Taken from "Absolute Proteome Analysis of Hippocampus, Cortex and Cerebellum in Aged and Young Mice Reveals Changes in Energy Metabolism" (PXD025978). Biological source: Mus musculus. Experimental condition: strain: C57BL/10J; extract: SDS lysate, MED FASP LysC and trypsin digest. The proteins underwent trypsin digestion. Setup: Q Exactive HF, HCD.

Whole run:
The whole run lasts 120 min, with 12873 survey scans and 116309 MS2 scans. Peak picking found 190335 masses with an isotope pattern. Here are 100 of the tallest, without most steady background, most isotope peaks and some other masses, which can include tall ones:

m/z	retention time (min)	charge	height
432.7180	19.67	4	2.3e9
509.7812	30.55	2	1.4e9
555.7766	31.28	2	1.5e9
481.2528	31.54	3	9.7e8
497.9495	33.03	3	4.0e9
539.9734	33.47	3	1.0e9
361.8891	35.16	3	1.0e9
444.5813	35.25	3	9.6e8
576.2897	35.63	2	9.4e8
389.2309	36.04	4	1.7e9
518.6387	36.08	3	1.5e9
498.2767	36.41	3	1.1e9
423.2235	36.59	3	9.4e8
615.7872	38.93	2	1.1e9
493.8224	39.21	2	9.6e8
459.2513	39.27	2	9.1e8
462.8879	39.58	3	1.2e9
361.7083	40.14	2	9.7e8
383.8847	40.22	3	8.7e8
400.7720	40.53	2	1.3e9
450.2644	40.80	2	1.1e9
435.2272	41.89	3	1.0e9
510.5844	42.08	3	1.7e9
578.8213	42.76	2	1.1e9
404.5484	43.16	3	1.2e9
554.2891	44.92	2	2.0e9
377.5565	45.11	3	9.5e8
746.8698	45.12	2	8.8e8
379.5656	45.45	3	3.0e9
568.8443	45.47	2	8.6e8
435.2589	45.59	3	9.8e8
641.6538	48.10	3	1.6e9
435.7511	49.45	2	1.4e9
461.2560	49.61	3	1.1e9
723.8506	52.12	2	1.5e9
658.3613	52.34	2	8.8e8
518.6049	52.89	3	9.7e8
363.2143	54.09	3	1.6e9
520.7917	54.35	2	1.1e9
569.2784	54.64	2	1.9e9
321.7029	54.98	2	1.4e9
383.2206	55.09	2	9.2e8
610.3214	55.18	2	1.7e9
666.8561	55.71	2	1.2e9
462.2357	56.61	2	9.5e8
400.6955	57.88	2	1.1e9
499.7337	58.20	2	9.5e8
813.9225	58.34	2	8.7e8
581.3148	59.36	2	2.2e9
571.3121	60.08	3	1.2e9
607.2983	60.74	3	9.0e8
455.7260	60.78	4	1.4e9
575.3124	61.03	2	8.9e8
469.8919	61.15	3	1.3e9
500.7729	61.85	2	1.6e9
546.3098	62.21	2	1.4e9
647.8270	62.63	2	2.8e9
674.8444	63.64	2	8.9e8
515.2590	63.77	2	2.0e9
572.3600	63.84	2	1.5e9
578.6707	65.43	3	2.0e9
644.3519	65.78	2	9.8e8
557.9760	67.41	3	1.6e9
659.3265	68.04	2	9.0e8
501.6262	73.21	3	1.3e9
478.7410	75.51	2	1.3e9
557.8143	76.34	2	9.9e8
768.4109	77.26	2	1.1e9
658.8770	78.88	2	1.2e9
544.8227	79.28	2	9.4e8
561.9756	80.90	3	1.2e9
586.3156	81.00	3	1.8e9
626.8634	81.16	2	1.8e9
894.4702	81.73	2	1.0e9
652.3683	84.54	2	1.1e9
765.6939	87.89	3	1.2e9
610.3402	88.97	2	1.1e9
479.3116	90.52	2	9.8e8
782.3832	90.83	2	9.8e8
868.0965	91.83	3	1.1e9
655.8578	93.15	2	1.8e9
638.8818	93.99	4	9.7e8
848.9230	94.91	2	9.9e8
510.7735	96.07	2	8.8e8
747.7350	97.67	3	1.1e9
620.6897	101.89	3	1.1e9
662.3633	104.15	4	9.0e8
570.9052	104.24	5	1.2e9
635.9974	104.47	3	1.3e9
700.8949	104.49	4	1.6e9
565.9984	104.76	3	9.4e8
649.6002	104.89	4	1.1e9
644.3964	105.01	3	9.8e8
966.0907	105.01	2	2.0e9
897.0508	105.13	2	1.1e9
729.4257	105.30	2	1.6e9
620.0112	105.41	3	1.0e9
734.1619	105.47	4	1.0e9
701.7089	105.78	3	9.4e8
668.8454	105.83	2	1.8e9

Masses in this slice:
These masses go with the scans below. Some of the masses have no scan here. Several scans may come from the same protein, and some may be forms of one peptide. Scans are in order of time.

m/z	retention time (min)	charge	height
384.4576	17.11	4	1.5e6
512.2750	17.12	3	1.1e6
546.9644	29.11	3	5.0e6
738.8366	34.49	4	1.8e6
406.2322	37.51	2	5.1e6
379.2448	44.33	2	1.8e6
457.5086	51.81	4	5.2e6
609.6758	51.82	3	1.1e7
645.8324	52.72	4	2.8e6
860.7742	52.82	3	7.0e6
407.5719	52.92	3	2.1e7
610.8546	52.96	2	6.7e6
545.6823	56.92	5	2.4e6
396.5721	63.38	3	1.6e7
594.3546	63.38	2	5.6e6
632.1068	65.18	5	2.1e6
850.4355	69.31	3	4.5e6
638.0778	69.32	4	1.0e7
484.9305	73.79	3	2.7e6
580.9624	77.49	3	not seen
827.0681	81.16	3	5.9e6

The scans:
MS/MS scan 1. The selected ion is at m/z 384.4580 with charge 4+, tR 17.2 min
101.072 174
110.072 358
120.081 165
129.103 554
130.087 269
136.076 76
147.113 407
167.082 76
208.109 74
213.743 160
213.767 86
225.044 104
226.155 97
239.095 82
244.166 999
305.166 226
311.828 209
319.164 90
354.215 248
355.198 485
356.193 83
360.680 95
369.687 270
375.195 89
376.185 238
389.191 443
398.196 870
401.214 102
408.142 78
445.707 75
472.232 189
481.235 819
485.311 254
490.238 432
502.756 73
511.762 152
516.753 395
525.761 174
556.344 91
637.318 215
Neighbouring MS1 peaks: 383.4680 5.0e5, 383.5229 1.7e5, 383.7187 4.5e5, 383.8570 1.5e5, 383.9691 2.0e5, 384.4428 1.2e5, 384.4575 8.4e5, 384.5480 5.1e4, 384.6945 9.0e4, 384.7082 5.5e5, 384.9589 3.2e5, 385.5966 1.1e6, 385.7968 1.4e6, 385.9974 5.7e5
Assigned peaks: y1 147.113, y2 244.166, y4 485.311, y5 556.344, b6 637.318, b6^2 319.164, b7^2 369.687, b8^2 398.196, b10^2 490.238, b11^2 525.761, y1-18 129.103, y1-17 130.087, y2-18 226.155, y3-18 354.215, y3-17 355.198, b7-18^2 360.680, b8-18^2 389.191, b10-18^2 481.235, b11-18^2 516.753, imm. Q 101.072, imm. H 110.072
Proposed peptides:
1. GSRQAHTGPSALQPK - 0.99
Source protein: Protein bassoon (Bsn, O88737)

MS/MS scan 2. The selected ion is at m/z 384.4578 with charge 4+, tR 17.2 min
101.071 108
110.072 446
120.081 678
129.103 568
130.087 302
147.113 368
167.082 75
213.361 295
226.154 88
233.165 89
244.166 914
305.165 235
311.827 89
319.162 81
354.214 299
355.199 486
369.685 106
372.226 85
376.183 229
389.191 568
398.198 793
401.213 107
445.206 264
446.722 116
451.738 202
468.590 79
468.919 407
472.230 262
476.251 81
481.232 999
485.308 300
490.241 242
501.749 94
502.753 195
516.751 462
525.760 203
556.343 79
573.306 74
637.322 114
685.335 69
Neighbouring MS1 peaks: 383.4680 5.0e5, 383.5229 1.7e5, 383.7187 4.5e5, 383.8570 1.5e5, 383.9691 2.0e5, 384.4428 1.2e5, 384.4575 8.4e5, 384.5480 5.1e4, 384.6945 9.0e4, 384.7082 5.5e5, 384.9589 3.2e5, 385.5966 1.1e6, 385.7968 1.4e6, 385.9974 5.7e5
The same precursor as scan 1 and at about the same time. Recurring here: that scan's b7^2, b8^2, b10^2, b11^2, y1, y2, y4 and y5.
Assigned peaks: y1 147.113, y2 244.166, y3 372.226, y4 485.308, y5 556.343, b6 637.322, b6^2 319.162, b7^2 369.685, b8^2 398.198, b9^2 446.722, b10^2 490.241, b11^2 525.760, y1-18 129.103, y1-17 130.087, y2-18 226.154, y3-18 354.214, y3-17 355.199, b8-18^2 389.191, b10-18^2 481.232, b11-18^2 516.751, imm. Q 101.071, imm. H 110.072
Proposed peptides:
1. GSRQAHTGPSALQPK - 0.99
Source protein: Protein bassoon (Bsn, O88737)

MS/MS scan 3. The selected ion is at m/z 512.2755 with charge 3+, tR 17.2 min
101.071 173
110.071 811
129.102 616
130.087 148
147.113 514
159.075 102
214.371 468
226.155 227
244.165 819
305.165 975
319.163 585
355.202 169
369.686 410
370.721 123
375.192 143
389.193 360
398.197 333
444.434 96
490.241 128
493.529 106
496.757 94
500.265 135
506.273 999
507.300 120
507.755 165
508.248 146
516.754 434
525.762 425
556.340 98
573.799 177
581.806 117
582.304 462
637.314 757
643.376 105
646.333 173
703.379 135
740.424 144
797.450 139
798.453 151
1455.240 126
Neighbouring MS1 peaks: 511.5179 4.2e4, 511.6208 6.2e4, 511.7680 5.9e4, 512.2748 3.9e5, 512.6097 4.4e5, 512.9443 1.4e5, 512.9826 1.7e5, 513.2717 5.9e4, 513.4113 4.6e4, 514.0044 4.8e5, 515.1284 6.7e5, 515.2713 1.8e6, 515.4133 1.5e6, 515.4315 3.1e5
The same neutral mass as scan 1, at another charge and at about the same time. Recurring here: that scan's b6^2, b7^2, b8^2, b10^2, b11^2, y1, y2 and y5.
Assigned peaks: y1 147.113, y2 244.165, y5 556.340, y6 643.376, y7 740.424, y7^2 370.721, y8 797.450, b5 500.265, b6 637.314, b6^2 319.163, b7^2 369.686, b8^2 398.197, b10^2 490.241, b11^2 525.762, b12^2 582.304, b13^2 646.333, y1-18 129.102, y1-17 130.087, y2-18 226.155, y3-17 355.202, b8-18^2 389.193, b11-18^2 516.754, parent-18^3 506.273, internal TG 159.075, imm. Q 101.071, imm. H 110.071
Proposed peptides:
1. GSRQAHTGPSALQPK - 0.99
Source protein: Protein bassoon (Bsn, O88737)

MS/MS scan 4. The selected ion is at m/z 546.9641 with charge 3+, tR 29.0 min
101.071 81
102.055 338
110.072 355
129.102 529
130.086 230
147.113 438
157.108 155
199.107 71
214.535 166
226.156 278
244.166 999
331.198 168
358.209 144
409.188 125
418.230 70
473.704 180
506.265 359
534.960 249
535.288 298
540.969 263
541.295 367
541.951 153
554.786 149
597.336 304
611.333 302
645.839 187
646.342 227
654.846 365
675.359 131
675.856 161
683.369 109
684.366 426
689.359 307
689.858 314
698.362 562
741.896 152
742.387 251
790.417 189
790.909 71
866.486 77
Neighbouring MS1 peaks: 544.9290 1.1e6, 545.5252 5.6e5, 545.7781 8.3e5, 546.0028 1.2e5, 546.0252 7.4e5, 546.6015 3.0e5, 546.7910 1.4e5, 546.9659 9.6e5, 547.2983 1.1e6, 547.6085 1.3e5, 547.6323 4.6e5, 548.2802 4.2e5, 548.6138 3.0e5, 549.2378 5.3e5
Assigned peaks: y1 147.113, y2 244.166, y3 331.198, y4 418.230, y15^2 741.896, b10^2 506.265, b11^2 554.786, b12^2 611.333, b13^2 654.846, b14^2 698.362, y1-18 129.102, y1-17 130.086, y2-18 226.156, y14-18^2 684.366, b13-18^2 645.839, b14-18^2 689.359, b13-18^2 13C 646.342, b14-18^2 13C 689.858
Proposed peptides:
1. RPPRATSACAPISSPK - 0.90
Source protein: Arf-GAP with GTPase, ANK repeat and PH domain-containing protein 1 (Agap1, Q8BXK8)

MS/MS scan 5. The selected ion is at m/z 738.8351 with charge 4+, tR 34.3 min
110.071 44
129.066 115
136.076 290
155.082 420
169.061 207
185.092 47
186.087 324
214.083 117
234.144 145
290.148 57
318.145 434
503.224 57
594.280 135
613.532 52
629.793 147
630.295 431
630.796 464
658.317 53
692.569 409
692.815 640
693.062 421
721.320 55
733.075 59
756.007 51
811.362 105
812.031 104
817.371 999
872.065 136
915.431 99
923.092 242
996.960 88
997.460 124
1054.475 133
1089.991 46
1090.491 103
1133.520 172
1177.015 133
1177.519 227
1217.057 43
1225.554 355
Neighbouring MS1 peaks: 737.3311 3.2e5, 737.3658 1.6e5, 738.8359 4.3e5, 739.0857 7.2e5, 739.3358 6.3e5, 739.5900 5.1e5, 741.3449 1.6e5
Assigned peaks: y2 234.144, y6 658.317, y17^2 915.431, y18^2 996.960, y19^2 1054.475, y20^2 1089.991, y21^2 1133.520, y21^3 756.007, y22^2 1177.015, y23^2 1225.554, y23^3 817.371, y26^3 923.092, b2 186.087, b5 503.224, b23^3 811.362, b2-17 169.061, internal PG 155.082, internal PS 185.092, internal PGY 318.145, imm. H 110.071, imm. Y 136.076, y18^2 13C 997.460, y20^2 13C 1090.491, y22^2 13C 1177.519
Proposed peptides:
1. GQPGYPSSADYSQSSRAPSAYHHASESK - 0.90
Source protein: Protein bassoon (Bsn, O88737)

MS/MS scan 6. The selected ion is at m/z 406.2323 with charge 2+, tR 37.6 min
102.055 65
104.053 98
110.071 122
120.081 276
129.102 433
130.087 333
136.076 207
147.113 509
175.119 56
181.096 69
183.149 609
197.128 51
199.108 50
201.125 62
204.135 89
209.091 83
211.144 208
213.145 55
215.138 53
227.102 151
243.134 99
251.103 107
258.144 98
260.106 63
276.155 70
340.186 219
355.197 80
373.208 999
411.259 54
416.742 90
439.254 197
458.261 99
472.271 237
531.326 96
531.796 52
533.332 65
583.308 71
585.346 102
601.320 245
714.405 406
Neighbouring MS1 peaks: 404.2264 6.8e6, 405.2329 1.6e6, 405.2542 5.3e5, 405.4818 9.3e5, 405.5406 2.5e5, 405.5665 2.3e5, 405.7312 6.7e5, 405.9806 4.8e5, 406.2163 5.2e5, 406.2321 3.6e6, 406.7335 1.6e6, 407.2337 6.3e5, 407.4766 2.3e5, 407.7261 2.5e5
Assigned peaks: y1 147.113, y2 276.155, y3 373.208, y4 472.271, y5 601.320, y6 714.405, b2 211.144, b3 340.186, b4 439.254, y1-18 129.102, y1-17 130.087, y2-18 258.144, y3-18 355.197, y5-18 583.308, a2 183.149, a4 411.259, internal VP 197.128, internal PE-28 199.108, internal PE-18 209.091, internal LE-28 215.138, internal PE 227.102, internal LE 243.134, imm. E 102.055
Proposed peptides:
1. PLEVPEK - 0.90

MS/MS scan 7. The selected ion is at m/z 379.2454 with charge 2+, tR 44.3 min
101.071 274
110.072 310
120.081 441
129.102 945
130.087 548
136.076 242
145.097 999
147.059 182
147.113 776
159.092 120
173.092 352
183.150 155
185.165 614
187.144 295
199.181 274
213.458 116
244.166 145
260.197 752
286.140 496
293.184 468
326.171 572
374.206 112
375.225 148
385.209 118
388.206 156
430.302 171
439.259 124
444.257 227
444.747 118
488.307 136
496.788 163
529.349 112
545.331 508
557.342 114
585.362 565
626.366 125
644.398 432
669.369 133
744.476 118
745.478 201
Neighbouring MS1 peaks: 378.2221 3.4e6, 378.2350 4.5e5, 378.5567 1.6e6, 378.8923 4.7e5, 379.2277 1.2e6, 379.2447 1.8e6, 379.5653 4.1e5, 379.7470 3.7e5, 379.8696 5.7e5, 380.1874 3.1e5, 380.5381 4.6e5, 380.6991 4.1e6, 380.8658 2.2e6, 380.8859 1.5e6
Assigned peaks: y1 147.113, y2 260.197, y4 430.302, y5 545.331, y6 644.398, y1-18 129.102, y1-17 130.087, a2 185.165, internal VDA 286.140, internal VDAV 385.209
Proposed peptides:
1. IVDAVIK - 0.90
Source protein: SWI/SNF-related matrix-associated actin-dependent regulator of chromatin subfamily A member 4 (Smarca4, Q3TKT4)

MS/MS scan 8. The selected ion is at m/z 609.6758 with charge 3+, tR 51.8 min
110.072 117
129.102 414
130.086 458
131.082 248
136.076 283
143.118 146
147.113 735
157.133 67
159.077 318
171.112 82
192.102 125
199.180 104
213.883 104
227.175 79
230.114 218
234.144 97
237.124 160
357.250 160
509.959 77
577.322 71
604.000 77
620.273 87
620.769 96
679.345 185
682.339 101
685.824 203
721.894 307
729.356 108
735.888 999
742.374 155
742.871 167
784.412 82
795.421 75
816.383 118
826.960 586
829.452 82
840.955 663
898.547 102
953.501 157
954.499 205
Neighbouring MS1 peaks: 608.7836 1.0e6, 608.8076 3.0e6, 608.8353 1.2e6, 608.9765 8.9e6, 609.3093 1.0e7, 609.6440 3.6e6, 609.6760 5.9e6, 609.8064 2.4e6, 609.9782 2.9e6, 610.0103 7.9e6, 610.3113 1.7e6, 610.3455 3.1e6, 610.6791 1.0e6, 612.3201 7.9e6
Assigned peaks: y1 147.113, y3 357.250, y9 898.547, y15^3 509.959, b2 171.112, b7 729.356, b8 816.383, b14^2 679.345, b15^2 735.888, b16^2 784.412, b17^2 840.955, y1-18 129.102, y1-17 130.086, a2 143.118, parent-17^3 604.000
Proposed peptides:
1. GLESRADSIGSGRAIPIK - 0.90
Source protein: Arf-GAP with GTPase, ANK repeat and PH domain-containing protein 1 (Agap1, Q8BXK8)

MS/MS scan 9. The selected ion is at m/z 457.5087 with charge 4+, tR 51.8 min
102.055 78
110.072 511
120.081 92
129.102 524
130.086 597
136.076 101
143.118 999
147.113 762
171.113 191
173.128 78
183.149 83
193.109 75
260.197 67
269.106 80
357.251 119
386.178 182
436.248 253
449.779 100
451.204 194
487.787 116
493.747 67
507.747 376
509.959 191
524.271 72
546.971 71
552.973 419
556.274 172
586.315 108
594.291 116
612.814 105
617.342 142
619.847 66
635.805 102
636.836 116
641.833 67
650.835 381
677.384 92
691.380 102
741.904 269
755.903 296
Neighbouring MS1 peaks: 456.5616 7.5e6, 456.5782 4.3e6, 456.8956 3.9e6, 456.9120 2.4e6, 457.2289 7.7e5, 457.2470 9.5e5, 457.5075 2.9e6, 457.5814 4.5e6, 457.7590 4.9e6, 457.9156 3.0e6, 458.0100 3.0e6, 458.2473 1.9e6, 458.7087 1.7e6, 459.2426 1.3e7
Same neutral mass as scan 8, at another charge and at about the same time. Recurring here: that scan's b2, y1, y3 and y15^3.
Assigned peaks: y1 147.113, y2 260.197, y3 357.251, y9^2 449.779, y15^3 509.959, y16^3 552.973, b2 171.113, b10^2 493.747, y1-18 129.102, y1-17 130.086, a2 143.118, imm. E 102.055
Proposed peptides:
1. GLESRADSIGSGRAIPIK - 0.90
Source protein: Arf-GAP with GTPase, ANK repeat and PH domain-containing protein 1 (Agap1, Q8BXK8)

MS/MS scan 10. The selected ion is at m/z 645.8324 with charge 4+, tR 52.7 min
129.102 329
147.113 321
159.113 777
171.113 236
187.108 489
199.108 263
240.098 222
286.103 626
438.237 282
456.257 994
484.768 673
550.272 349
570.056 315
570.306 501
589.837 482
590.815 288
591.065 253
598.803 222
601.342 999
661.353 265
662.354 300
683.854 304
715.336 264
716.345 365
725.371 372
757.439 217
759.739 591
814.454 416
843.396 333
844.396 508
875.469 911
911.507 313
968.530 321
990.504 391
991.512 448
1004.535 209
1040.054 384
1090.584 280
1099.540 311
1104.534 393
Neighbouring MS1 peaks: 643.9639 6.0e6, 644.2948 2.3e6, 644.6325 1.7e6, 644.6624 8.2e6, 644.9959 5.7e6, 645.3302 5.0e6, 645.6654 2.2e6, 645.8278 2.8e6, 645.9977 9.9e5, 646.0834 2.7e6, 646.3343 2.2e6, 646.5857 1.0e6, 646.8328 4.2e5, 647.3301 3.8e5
Assigned peaks: y1 147.113, y6 601.342, y8 757.439, y9 814.454, y10 911.507, y10^2 456.257, y11 968.530, y11^2 484.768, y13^2 589.837, y20^2 1004.535, y21^2 1040.054, y22^2 1090.584, y23^3 759.739, y23^4 570.056, y1-18 129.102, y2-17 187.108, b3-18 286.103, internal LG 171.113, internal TP 199.108, y23^4 13C 570.306
Proposed peptides:
1. DSTPTASESQRLEPLGPGGVSGRPGK - 0.90
Source protein: Protein bassoon (Bsn, O88737)

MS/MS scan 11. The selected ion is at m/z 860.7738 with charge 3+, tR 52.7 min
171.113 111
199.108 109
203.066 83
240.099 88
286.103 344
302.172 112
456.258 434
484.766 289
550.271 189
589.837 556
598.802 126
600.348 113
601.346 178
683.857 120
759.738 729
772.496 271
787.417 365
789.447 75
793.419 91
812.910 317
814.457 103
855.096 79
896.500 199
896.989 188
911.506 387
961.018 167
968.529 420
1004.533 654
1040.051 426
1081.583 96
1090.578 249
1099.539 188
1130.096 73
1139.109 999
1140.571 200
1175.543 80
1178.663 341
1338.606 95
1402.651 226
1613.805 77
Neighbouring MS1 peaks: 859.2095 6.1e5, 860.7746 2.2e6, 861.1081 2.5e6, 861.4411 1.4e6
Same neutral mass as scan 10, in a different charge state and at about the same time. Recurring here: that scan's y10^2, y11, y11^2, y13^2, y20^2, y21^2, y22^2 and y23^3.
Assigned peaks: y6 601.346, y9 814.457, y10 911.506, y10^2 456.258, y11 968.529, y11^2 484.766, y13 1178.663, y13^2 589.837, y18^2 896.500, y19^2 961.018, y20^2 1004.533, y21^2 1040.051, y22^2 1090.578, y23^2 1139.109, y23^3 759.738, y24^3 793.419, b2 203.066, b13 1402.651, b23^2 1140.571, y22-18^2 1081.583, y23-18^2 1130.096, b3-18 286.103, parent-17^3 855.096, internal LG 171.113, internal TP 199.108
Proposed peptides:
1. DSTPTASESQRLEPLGPGGVSGRPGK - 0.99
Source protein: Protein bassoon (Bsn, O88737)

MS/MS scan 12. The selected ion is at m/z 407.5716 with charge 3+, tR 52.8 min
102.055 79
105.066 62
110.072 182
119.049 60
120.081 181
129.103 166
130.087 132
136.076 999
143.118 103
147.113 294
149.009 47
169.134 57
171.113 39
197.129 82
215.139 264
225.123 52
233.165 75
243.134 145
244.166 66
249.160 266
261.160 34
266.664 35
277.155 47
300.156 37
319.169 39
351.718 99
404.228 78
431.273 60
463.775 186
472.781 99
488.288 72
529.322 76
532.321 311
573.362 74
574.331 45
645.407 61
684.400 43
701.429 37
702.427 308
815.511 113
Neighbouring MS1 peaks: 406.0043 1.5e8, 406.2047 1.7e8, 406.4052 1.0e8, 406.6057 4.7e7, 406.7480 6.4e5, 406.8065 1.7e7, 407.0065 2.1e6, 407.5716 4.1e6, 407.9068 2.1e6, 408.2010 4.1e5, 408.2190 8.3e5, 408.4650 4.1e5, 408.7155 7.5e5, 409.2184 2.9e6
Assigned peaks: y1 147.113, y3 431.273, y4 532.321, y4^2 266.664, y5 645.407, y6 702.427, y6^2 351.718, y7 815.511, y8^2 472.781, y9^2 529.322, b2 277.155, y1-18 129.103, y1-17 130.087, y8-18^2 463.775, a2 249.160, internal LG-28 143.118, internal LG 171.113, internal IT-18 197.129, internal IT 215.139, internal LE-18 225.123, internal LE 243.134, internal ELG 300.156, imm. E 102.055, imm. Y 136.076
Proposed peptides:
1. YLELGITQRK - 0.99
Source protein: Protein bassoon (Bsn, O88737)

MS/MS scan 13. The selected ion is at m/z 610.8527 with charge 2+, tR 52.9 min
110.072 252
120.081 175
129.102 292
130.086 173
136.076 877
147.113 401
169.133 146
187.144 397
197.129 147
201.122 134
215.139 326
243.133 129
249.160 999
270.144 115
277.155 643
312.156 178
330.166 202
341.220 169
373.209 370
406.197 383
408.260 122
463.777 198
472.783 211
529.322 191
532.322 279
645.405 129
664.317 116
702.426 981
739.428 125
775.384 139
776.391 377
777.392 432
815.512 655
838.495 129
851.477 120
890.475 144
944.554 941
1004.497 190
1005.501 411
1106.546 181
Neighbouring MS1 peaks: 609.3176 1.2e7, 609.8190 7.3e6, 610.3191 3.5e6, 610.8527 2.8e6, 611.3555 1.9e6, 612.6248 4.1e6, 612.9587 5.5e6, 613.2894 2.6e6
Same neutral mass as scan 12, in a different charge state and at about the same time. Recurring here: that scan's b2, y1, y4, y5, y6, y7, y8^2 and y9^2.
Assigned peaks: y1 147.113, y4 532.322, y5 645.405, y6 702.426, y7 815.512, y7^2 408.260, y8 944.554, y8^2 472.783, y9^2 529.322, b2 277.155, b3 406.197, y1-18 129.102, y1-17 130.086, y8-18^2 463.777, a2 249.160, internal IT-28 187.144, internal IT-18 197.129, internal IT 215.139, internal LE 243.133, imm. Y 136.076
Proposed peptides:
1. YLELGITQRK - 0.99
Source protein: Protein bassoon (Bsn, O88737)

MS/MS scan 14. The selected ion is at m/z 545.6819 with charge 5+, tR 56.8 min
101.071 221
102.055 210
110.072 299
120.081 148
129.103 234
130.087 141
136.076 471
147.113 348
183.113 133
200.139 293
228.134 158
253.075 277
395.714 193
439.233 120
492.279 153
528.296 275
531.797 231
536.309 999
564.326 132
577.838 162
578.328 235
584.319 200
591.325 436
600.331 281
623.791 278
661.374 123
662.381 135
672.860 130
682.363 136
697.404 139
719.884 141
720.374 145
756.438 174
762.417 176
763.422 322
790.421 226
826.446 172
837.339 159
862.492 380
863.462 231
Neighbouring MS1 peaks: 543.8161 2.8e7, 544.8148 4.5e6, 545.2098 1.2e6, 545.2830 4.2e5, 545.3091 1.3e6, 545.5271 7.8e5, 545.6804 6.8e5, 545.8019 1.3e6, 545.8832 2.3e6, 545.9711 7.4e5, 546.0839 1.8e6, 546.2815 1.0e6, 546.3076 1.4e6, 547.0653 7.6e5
Assigned peaks: y1 147.113, y5 564.326, y7 790.421, y7^2 395.714, y8^2 439.233, b11^2 600.331, y1-18 129.103, y1-17 130.087, y11-17^2 623.791, b11-18^2 591.325, b12-18^2 672.860, imm. Q 101.071, imm. E 102.055, imm. H 110.072, imm. F 120.081, imm. Y 136.076
Proposed peptides:
1. SALVHRYLTGTYVQEESPEGGRFK - 0.60
Source protein: Arf-GAP with GTPase, ANK repeat and PH domain-containing protein 1 (Agap1, Q8BXK8) (or a close relative), if the peptide is right
Probable co-eluting peptide: QRVAELEAQVAVEPVRAGEK, charge 4, m/z 545.55; its peaks: b5 584.319, b6 697.404, y7 756.438, b7 826.446

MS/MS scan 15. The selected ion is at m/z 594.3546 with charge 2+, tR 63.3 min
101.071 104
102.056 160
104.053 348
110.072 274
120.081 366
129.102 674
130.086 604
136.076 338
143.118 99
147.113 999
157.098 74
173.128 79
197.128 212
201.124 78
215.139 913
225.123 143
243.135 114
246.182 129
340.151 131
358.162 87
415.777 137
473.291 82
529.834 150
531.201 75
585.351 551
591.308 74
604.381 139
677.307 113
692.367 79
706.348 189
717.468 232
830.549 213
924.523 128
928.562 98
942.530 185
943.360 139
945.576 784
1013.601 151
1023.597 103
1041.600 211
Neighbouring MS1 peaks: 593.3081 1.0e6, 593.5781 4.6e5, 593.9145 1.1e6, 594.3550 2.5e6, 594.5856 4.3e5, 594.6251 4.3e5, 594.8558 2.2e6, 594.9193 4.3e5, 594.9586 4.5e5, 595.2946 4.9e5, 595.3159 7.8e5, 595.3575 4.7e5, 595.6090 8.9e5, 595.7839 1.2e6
Assigned peaks: y1 147.113, y2 246.182, y5 604.381, y6 717.468, y7 830.549, y7^2 415.777, y8 945.576, y8^2 473.291, y9^2 529.834, b2 243.135, b3 358.162, b8 942.530, b9 1041.600, y1-18 129.102, y1-17 130.086, b2-18 225.123, b3-18 340.151, b8-18 924.523, b9-18 1023.597, a1 102.056, a2 215.139, a9 1013.601, parent-18^2 585.351, internal TV-28 173.128, internal TV 201.124
Proposed peptides:
1. EIDLLRTTVK - 0.99
Source protein: Arf-GAP with GTPase, ANK repeat and PH domain-containing protein 1 (Agap1, Q8BXK8) (or a close relative)

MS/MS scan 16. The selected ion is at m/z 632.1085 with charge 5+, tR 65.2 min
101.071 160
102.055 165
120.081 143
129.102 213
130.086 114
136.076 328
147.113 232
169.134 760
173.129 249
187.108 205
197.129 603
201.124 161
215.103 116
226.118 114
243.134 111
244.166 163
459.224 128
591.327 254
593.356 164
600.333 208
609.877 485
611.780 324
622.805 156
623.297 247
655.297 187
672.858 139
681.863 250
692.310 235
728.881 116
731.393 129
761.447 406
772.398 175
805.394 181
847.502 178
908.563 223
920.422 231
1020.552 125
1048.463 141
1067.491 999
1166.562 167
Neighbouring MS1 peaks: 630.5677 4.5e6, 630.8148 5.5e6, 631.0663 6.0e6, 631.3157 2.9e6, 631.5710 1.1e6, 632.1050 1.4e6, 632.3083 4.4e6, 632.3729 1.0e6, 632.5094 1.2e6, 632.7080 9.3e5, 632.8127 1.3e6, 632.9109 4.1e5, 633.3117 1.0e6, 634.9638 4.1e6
Assigned peaks: y1 147.113, y11^2 611.780, y12^2 655.297, b11^2 600.333, b12^2 681.863, b13^2 731.393, y1-18 129.102, y1-17 130.086, b11-18^2 591.327, b12-18^2 672.858, a3 244.166, imm. Q 101.071, imm. E 102.055, imm. F 120.081, imm. Y 136.076
Proposed peptides:
1. SALVHRYLTGTYVQEESPEDMDAGGRFK - 0.60
Source protein: a variant or close relative of Arf-GAP with GTPase, ANK repeat and PH domain-containing protein 1 (Agap1, Q8BXK8), if the peptide is right

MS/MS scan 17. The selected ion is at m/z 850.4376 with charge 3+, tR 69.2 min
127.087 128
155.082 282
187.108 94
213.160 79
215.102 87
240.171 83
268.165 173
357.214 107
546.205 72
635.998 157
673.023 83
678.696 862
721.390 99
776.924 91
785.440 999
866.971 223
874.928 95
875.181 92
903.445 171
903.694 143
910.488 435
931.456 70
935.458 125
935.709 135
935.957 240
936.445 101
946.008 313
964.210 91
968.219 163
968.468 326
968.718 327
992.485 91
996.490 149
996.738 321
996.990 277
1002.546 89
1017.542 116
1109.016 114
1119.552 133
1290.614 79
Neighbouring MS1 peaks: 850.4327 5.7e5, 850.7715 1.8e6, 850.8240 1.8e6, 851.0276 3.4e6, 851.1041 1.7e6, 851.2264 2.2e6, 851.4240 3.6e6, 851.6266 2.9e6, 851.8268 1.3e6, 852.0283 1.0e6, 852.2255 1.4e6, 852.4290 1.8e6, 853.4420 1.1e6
Assigned peaks: y15^2 785.440, y16^2 866.971, y17^2 910.488, y18^2 946.008, y19^2 1002.546, b2 215.102, b5 546.205, y15-17^2 776.924, a2 187.108
Proposed peptides:
1. DVESDLASYPPPTVSSSLTSRGRK - 0.90
Source protein: Protein bassoon (Bsn, O88737)

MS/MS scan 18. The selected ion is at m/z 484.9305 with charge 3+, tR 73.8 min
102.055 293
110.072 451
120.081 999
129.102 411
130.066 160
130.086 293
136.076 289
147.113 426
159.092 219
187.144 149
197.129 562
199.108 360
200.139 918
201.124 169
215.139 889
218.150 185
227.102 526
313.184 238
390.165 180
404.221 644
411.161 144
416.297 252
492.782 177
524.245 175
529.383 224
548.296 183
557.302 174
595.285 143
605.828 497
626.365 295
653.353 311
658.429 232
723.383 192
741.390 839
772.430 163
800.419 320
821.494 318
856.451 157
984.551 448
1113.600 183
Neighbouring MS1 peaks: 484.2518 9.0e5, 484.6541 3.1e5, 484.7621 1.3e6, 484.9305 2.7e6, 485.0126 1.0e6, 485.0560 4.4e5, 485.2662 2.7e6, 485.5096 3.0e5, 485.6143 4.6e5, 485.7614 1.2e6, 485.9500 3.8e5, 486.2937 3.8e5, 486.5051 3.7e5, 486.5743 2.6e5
Assigned peaks: y1 147.113, y3 416.297, y4 529.383, y5 658.429, y6 821.494, y7 984.551, y7^2 492.782, y8 1113.600, y8^2 557.302, y9^2 605.828, y9^3 404.221, y1-18 129.102, y1-17 130.086, y3-17^2 200.139, y8-18^2 548.296, y10-18^2 653.353, a1 102.055, a2 215.139, internal PE-28 199.108, internal PE 227.102, internal PEY 390.165, imm. Y 136.076
Proposed peptides:
1. ELPEYYELIRK - 0.99
Source protein: SWI/SNF-related matrix-associated actin-dependent regulator of chromatin subfamily A member 4 (Smarca4, Q3TKT4)

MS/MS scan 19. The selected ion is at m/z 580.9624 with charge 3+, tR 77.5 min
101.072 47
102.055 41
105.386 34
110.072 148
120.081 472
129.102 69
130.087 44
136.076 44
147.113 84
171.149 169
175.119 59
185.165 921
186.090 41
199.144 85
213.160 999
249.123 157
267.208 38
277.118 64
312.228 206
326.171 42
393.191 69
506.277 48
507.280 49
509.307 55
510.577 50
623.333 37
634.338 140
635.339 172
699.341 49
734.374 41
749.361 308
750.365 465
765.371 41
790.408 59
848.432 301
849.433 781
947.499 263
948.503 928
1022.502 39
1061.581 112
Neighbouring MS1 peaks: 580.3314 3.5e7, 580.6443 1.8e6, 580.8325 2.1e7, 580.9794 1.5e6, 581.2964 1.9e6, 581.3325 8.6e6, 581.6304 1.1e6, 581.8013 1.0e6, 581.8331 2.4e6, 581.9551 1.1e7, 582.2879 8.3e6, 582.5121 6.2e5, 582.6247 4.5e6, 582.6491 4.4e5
Assigned peaks: -
Proposed peptides: unknown
Several fragments fit a peptide of similar m/z: VLVVDQLSMR, charge 2, m/z 580.33; its peaks: y1 175.119, b2 213.160, b3 312.228, y3 393.191, y4 506.277, y5 634.338, y6 749.361, y7 848.432, y8 947.499

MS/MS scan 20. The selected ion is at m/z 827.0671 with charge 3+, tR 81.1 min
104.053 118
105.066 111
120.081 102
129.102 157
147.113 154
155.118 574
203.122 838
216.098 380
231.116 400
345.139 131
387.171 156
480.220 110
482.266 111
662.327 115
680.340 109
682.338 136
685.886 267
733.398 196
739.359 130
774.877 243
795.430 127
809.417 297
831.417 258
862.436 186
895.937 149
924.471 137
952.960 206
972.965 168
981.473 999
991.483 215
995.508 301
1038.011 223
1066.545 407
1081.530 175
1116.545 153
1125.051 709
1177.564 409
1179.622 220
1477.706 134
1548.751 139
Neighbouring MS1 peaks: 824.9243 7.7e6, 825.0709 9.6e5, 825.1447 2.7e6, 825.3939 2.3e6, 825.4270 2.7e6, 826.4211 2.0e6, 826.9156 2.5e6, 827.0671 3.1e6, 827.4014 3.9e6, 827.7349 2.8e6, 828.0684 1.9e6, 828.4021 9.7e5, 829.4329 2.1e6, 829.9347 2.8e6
Assigned peaks: y1 147.113, y7 733.398, y8 862.436, y9 991.483, y10 1177.564, y12^2 682.338, y13 1477.706, y13^2 739.359, y14 1548.751, y14^2 774.877, y15^2 831.417, y16^2 895.937, y17^2 952.960, y18^2 981.473, y19^2 1038.011, y20^2 1081.530, y21^2 1125.051, b2 231.116, b11 1116.545, y1-18 129.102, y18-17^2 972.965, b4-18 387.171, a2 203.122, internal SQ 216.098, imm. M 104.053
Proposed peptides:
1. VMSSIGNELANSVWEEGSQGRTK - 0.99
Source protein: Arf-GAP with GTPase, ANK repeat and PH domain-containing protein 1 (Agap1, Q8BXK8)

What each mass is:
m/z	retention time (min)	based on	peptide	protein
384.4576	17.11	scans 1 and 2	GSRQAHTGPSALQPK	Bsn
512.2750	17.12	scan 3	GSRQAHTGPSALQPK	Bsn
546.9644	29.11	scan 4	RPPRATSACAPISSPK	Agap1
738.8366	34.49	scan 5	GQPGYPSSADYSQSSRAPSAYHHASESK	Bsn
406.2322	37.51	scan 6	PLEVPEK	-
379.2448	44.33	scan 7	IVDAVIK	Smarca4
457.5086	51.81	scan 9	GLESRADSIGSGRAIPIK	Agap1
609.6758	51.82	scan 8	GLESRADSIGSGRAIPIK	Agap1
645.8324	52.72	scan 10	DSTPTASESQRLEPLGPGGVSGRPGK	Bsn
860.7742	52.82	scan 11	DSTPTASESQRLEPLGPGGVSGRPGK	Bsn
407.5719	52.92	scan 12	YLELGITQRK	Bsn
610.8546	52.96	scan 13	YLELGITQRK	Bsn
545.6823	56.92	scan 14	SALVHRYLTGTYVQEESPEGGRFK (uncertain)	Agap1 (or a close relative), if the peptide is right
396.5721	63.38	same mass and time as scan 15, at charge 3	EIDLLRTTVK	Agap1 (or a close relative)
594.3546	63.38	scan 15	EIDLLRTTVK	Agap1 (or a close relative)
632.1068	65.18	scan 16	SALVHRYLTGTYVQEESPEDMDAGGRFK (uncertain)	a variant or close relative of Agap1, if the peptide is right
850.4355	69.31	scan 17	DVESDLASYPPPTVSSSLTSRGRK	Bsn
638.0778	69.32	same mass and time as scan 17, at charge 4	DVESDLASYPPPTVSSSLTSRGRK	Bsn
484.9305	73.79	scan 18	ELPEYYELIRK	Smarca4
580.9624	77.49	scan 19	unassigned	-
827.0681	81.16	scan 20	VMSSIGNELANSVWEEGSQGRTK	Agap1

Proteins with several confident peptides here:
- Scans 1, 2, 3, 5, 10, 11, 12, 13 and 17: 5 peptides of Protein bassoon (Bsn, O88737). These scans cover residues 2987-2996, 3252-3277, 3389-3412, 3704-3731 and 3733-3747 of its 3942 residues.
- Scans 4, 8, 9, 15 and 20: 4 peptides of Arf-GAP with GTPase, ANK repeat and PH domain-containing protein 1 (Agap1, Q8BXK8). These scans cover residues 332-349, 395-404, 409-424 and 676-698 of its 857 residues. 1 of the peptides could also come from a close relative. Scans 14 and 16 may belong here too.
- Scans 7 and 18: 2 peptides of SWI/SNF-related matrix-associated actin-dependent regulator of chromatin subfamily A member 4 (Smarca4, Q3TKT4). These scans cover residues 1432-1438 and 1459-1469 of its 1613 residues.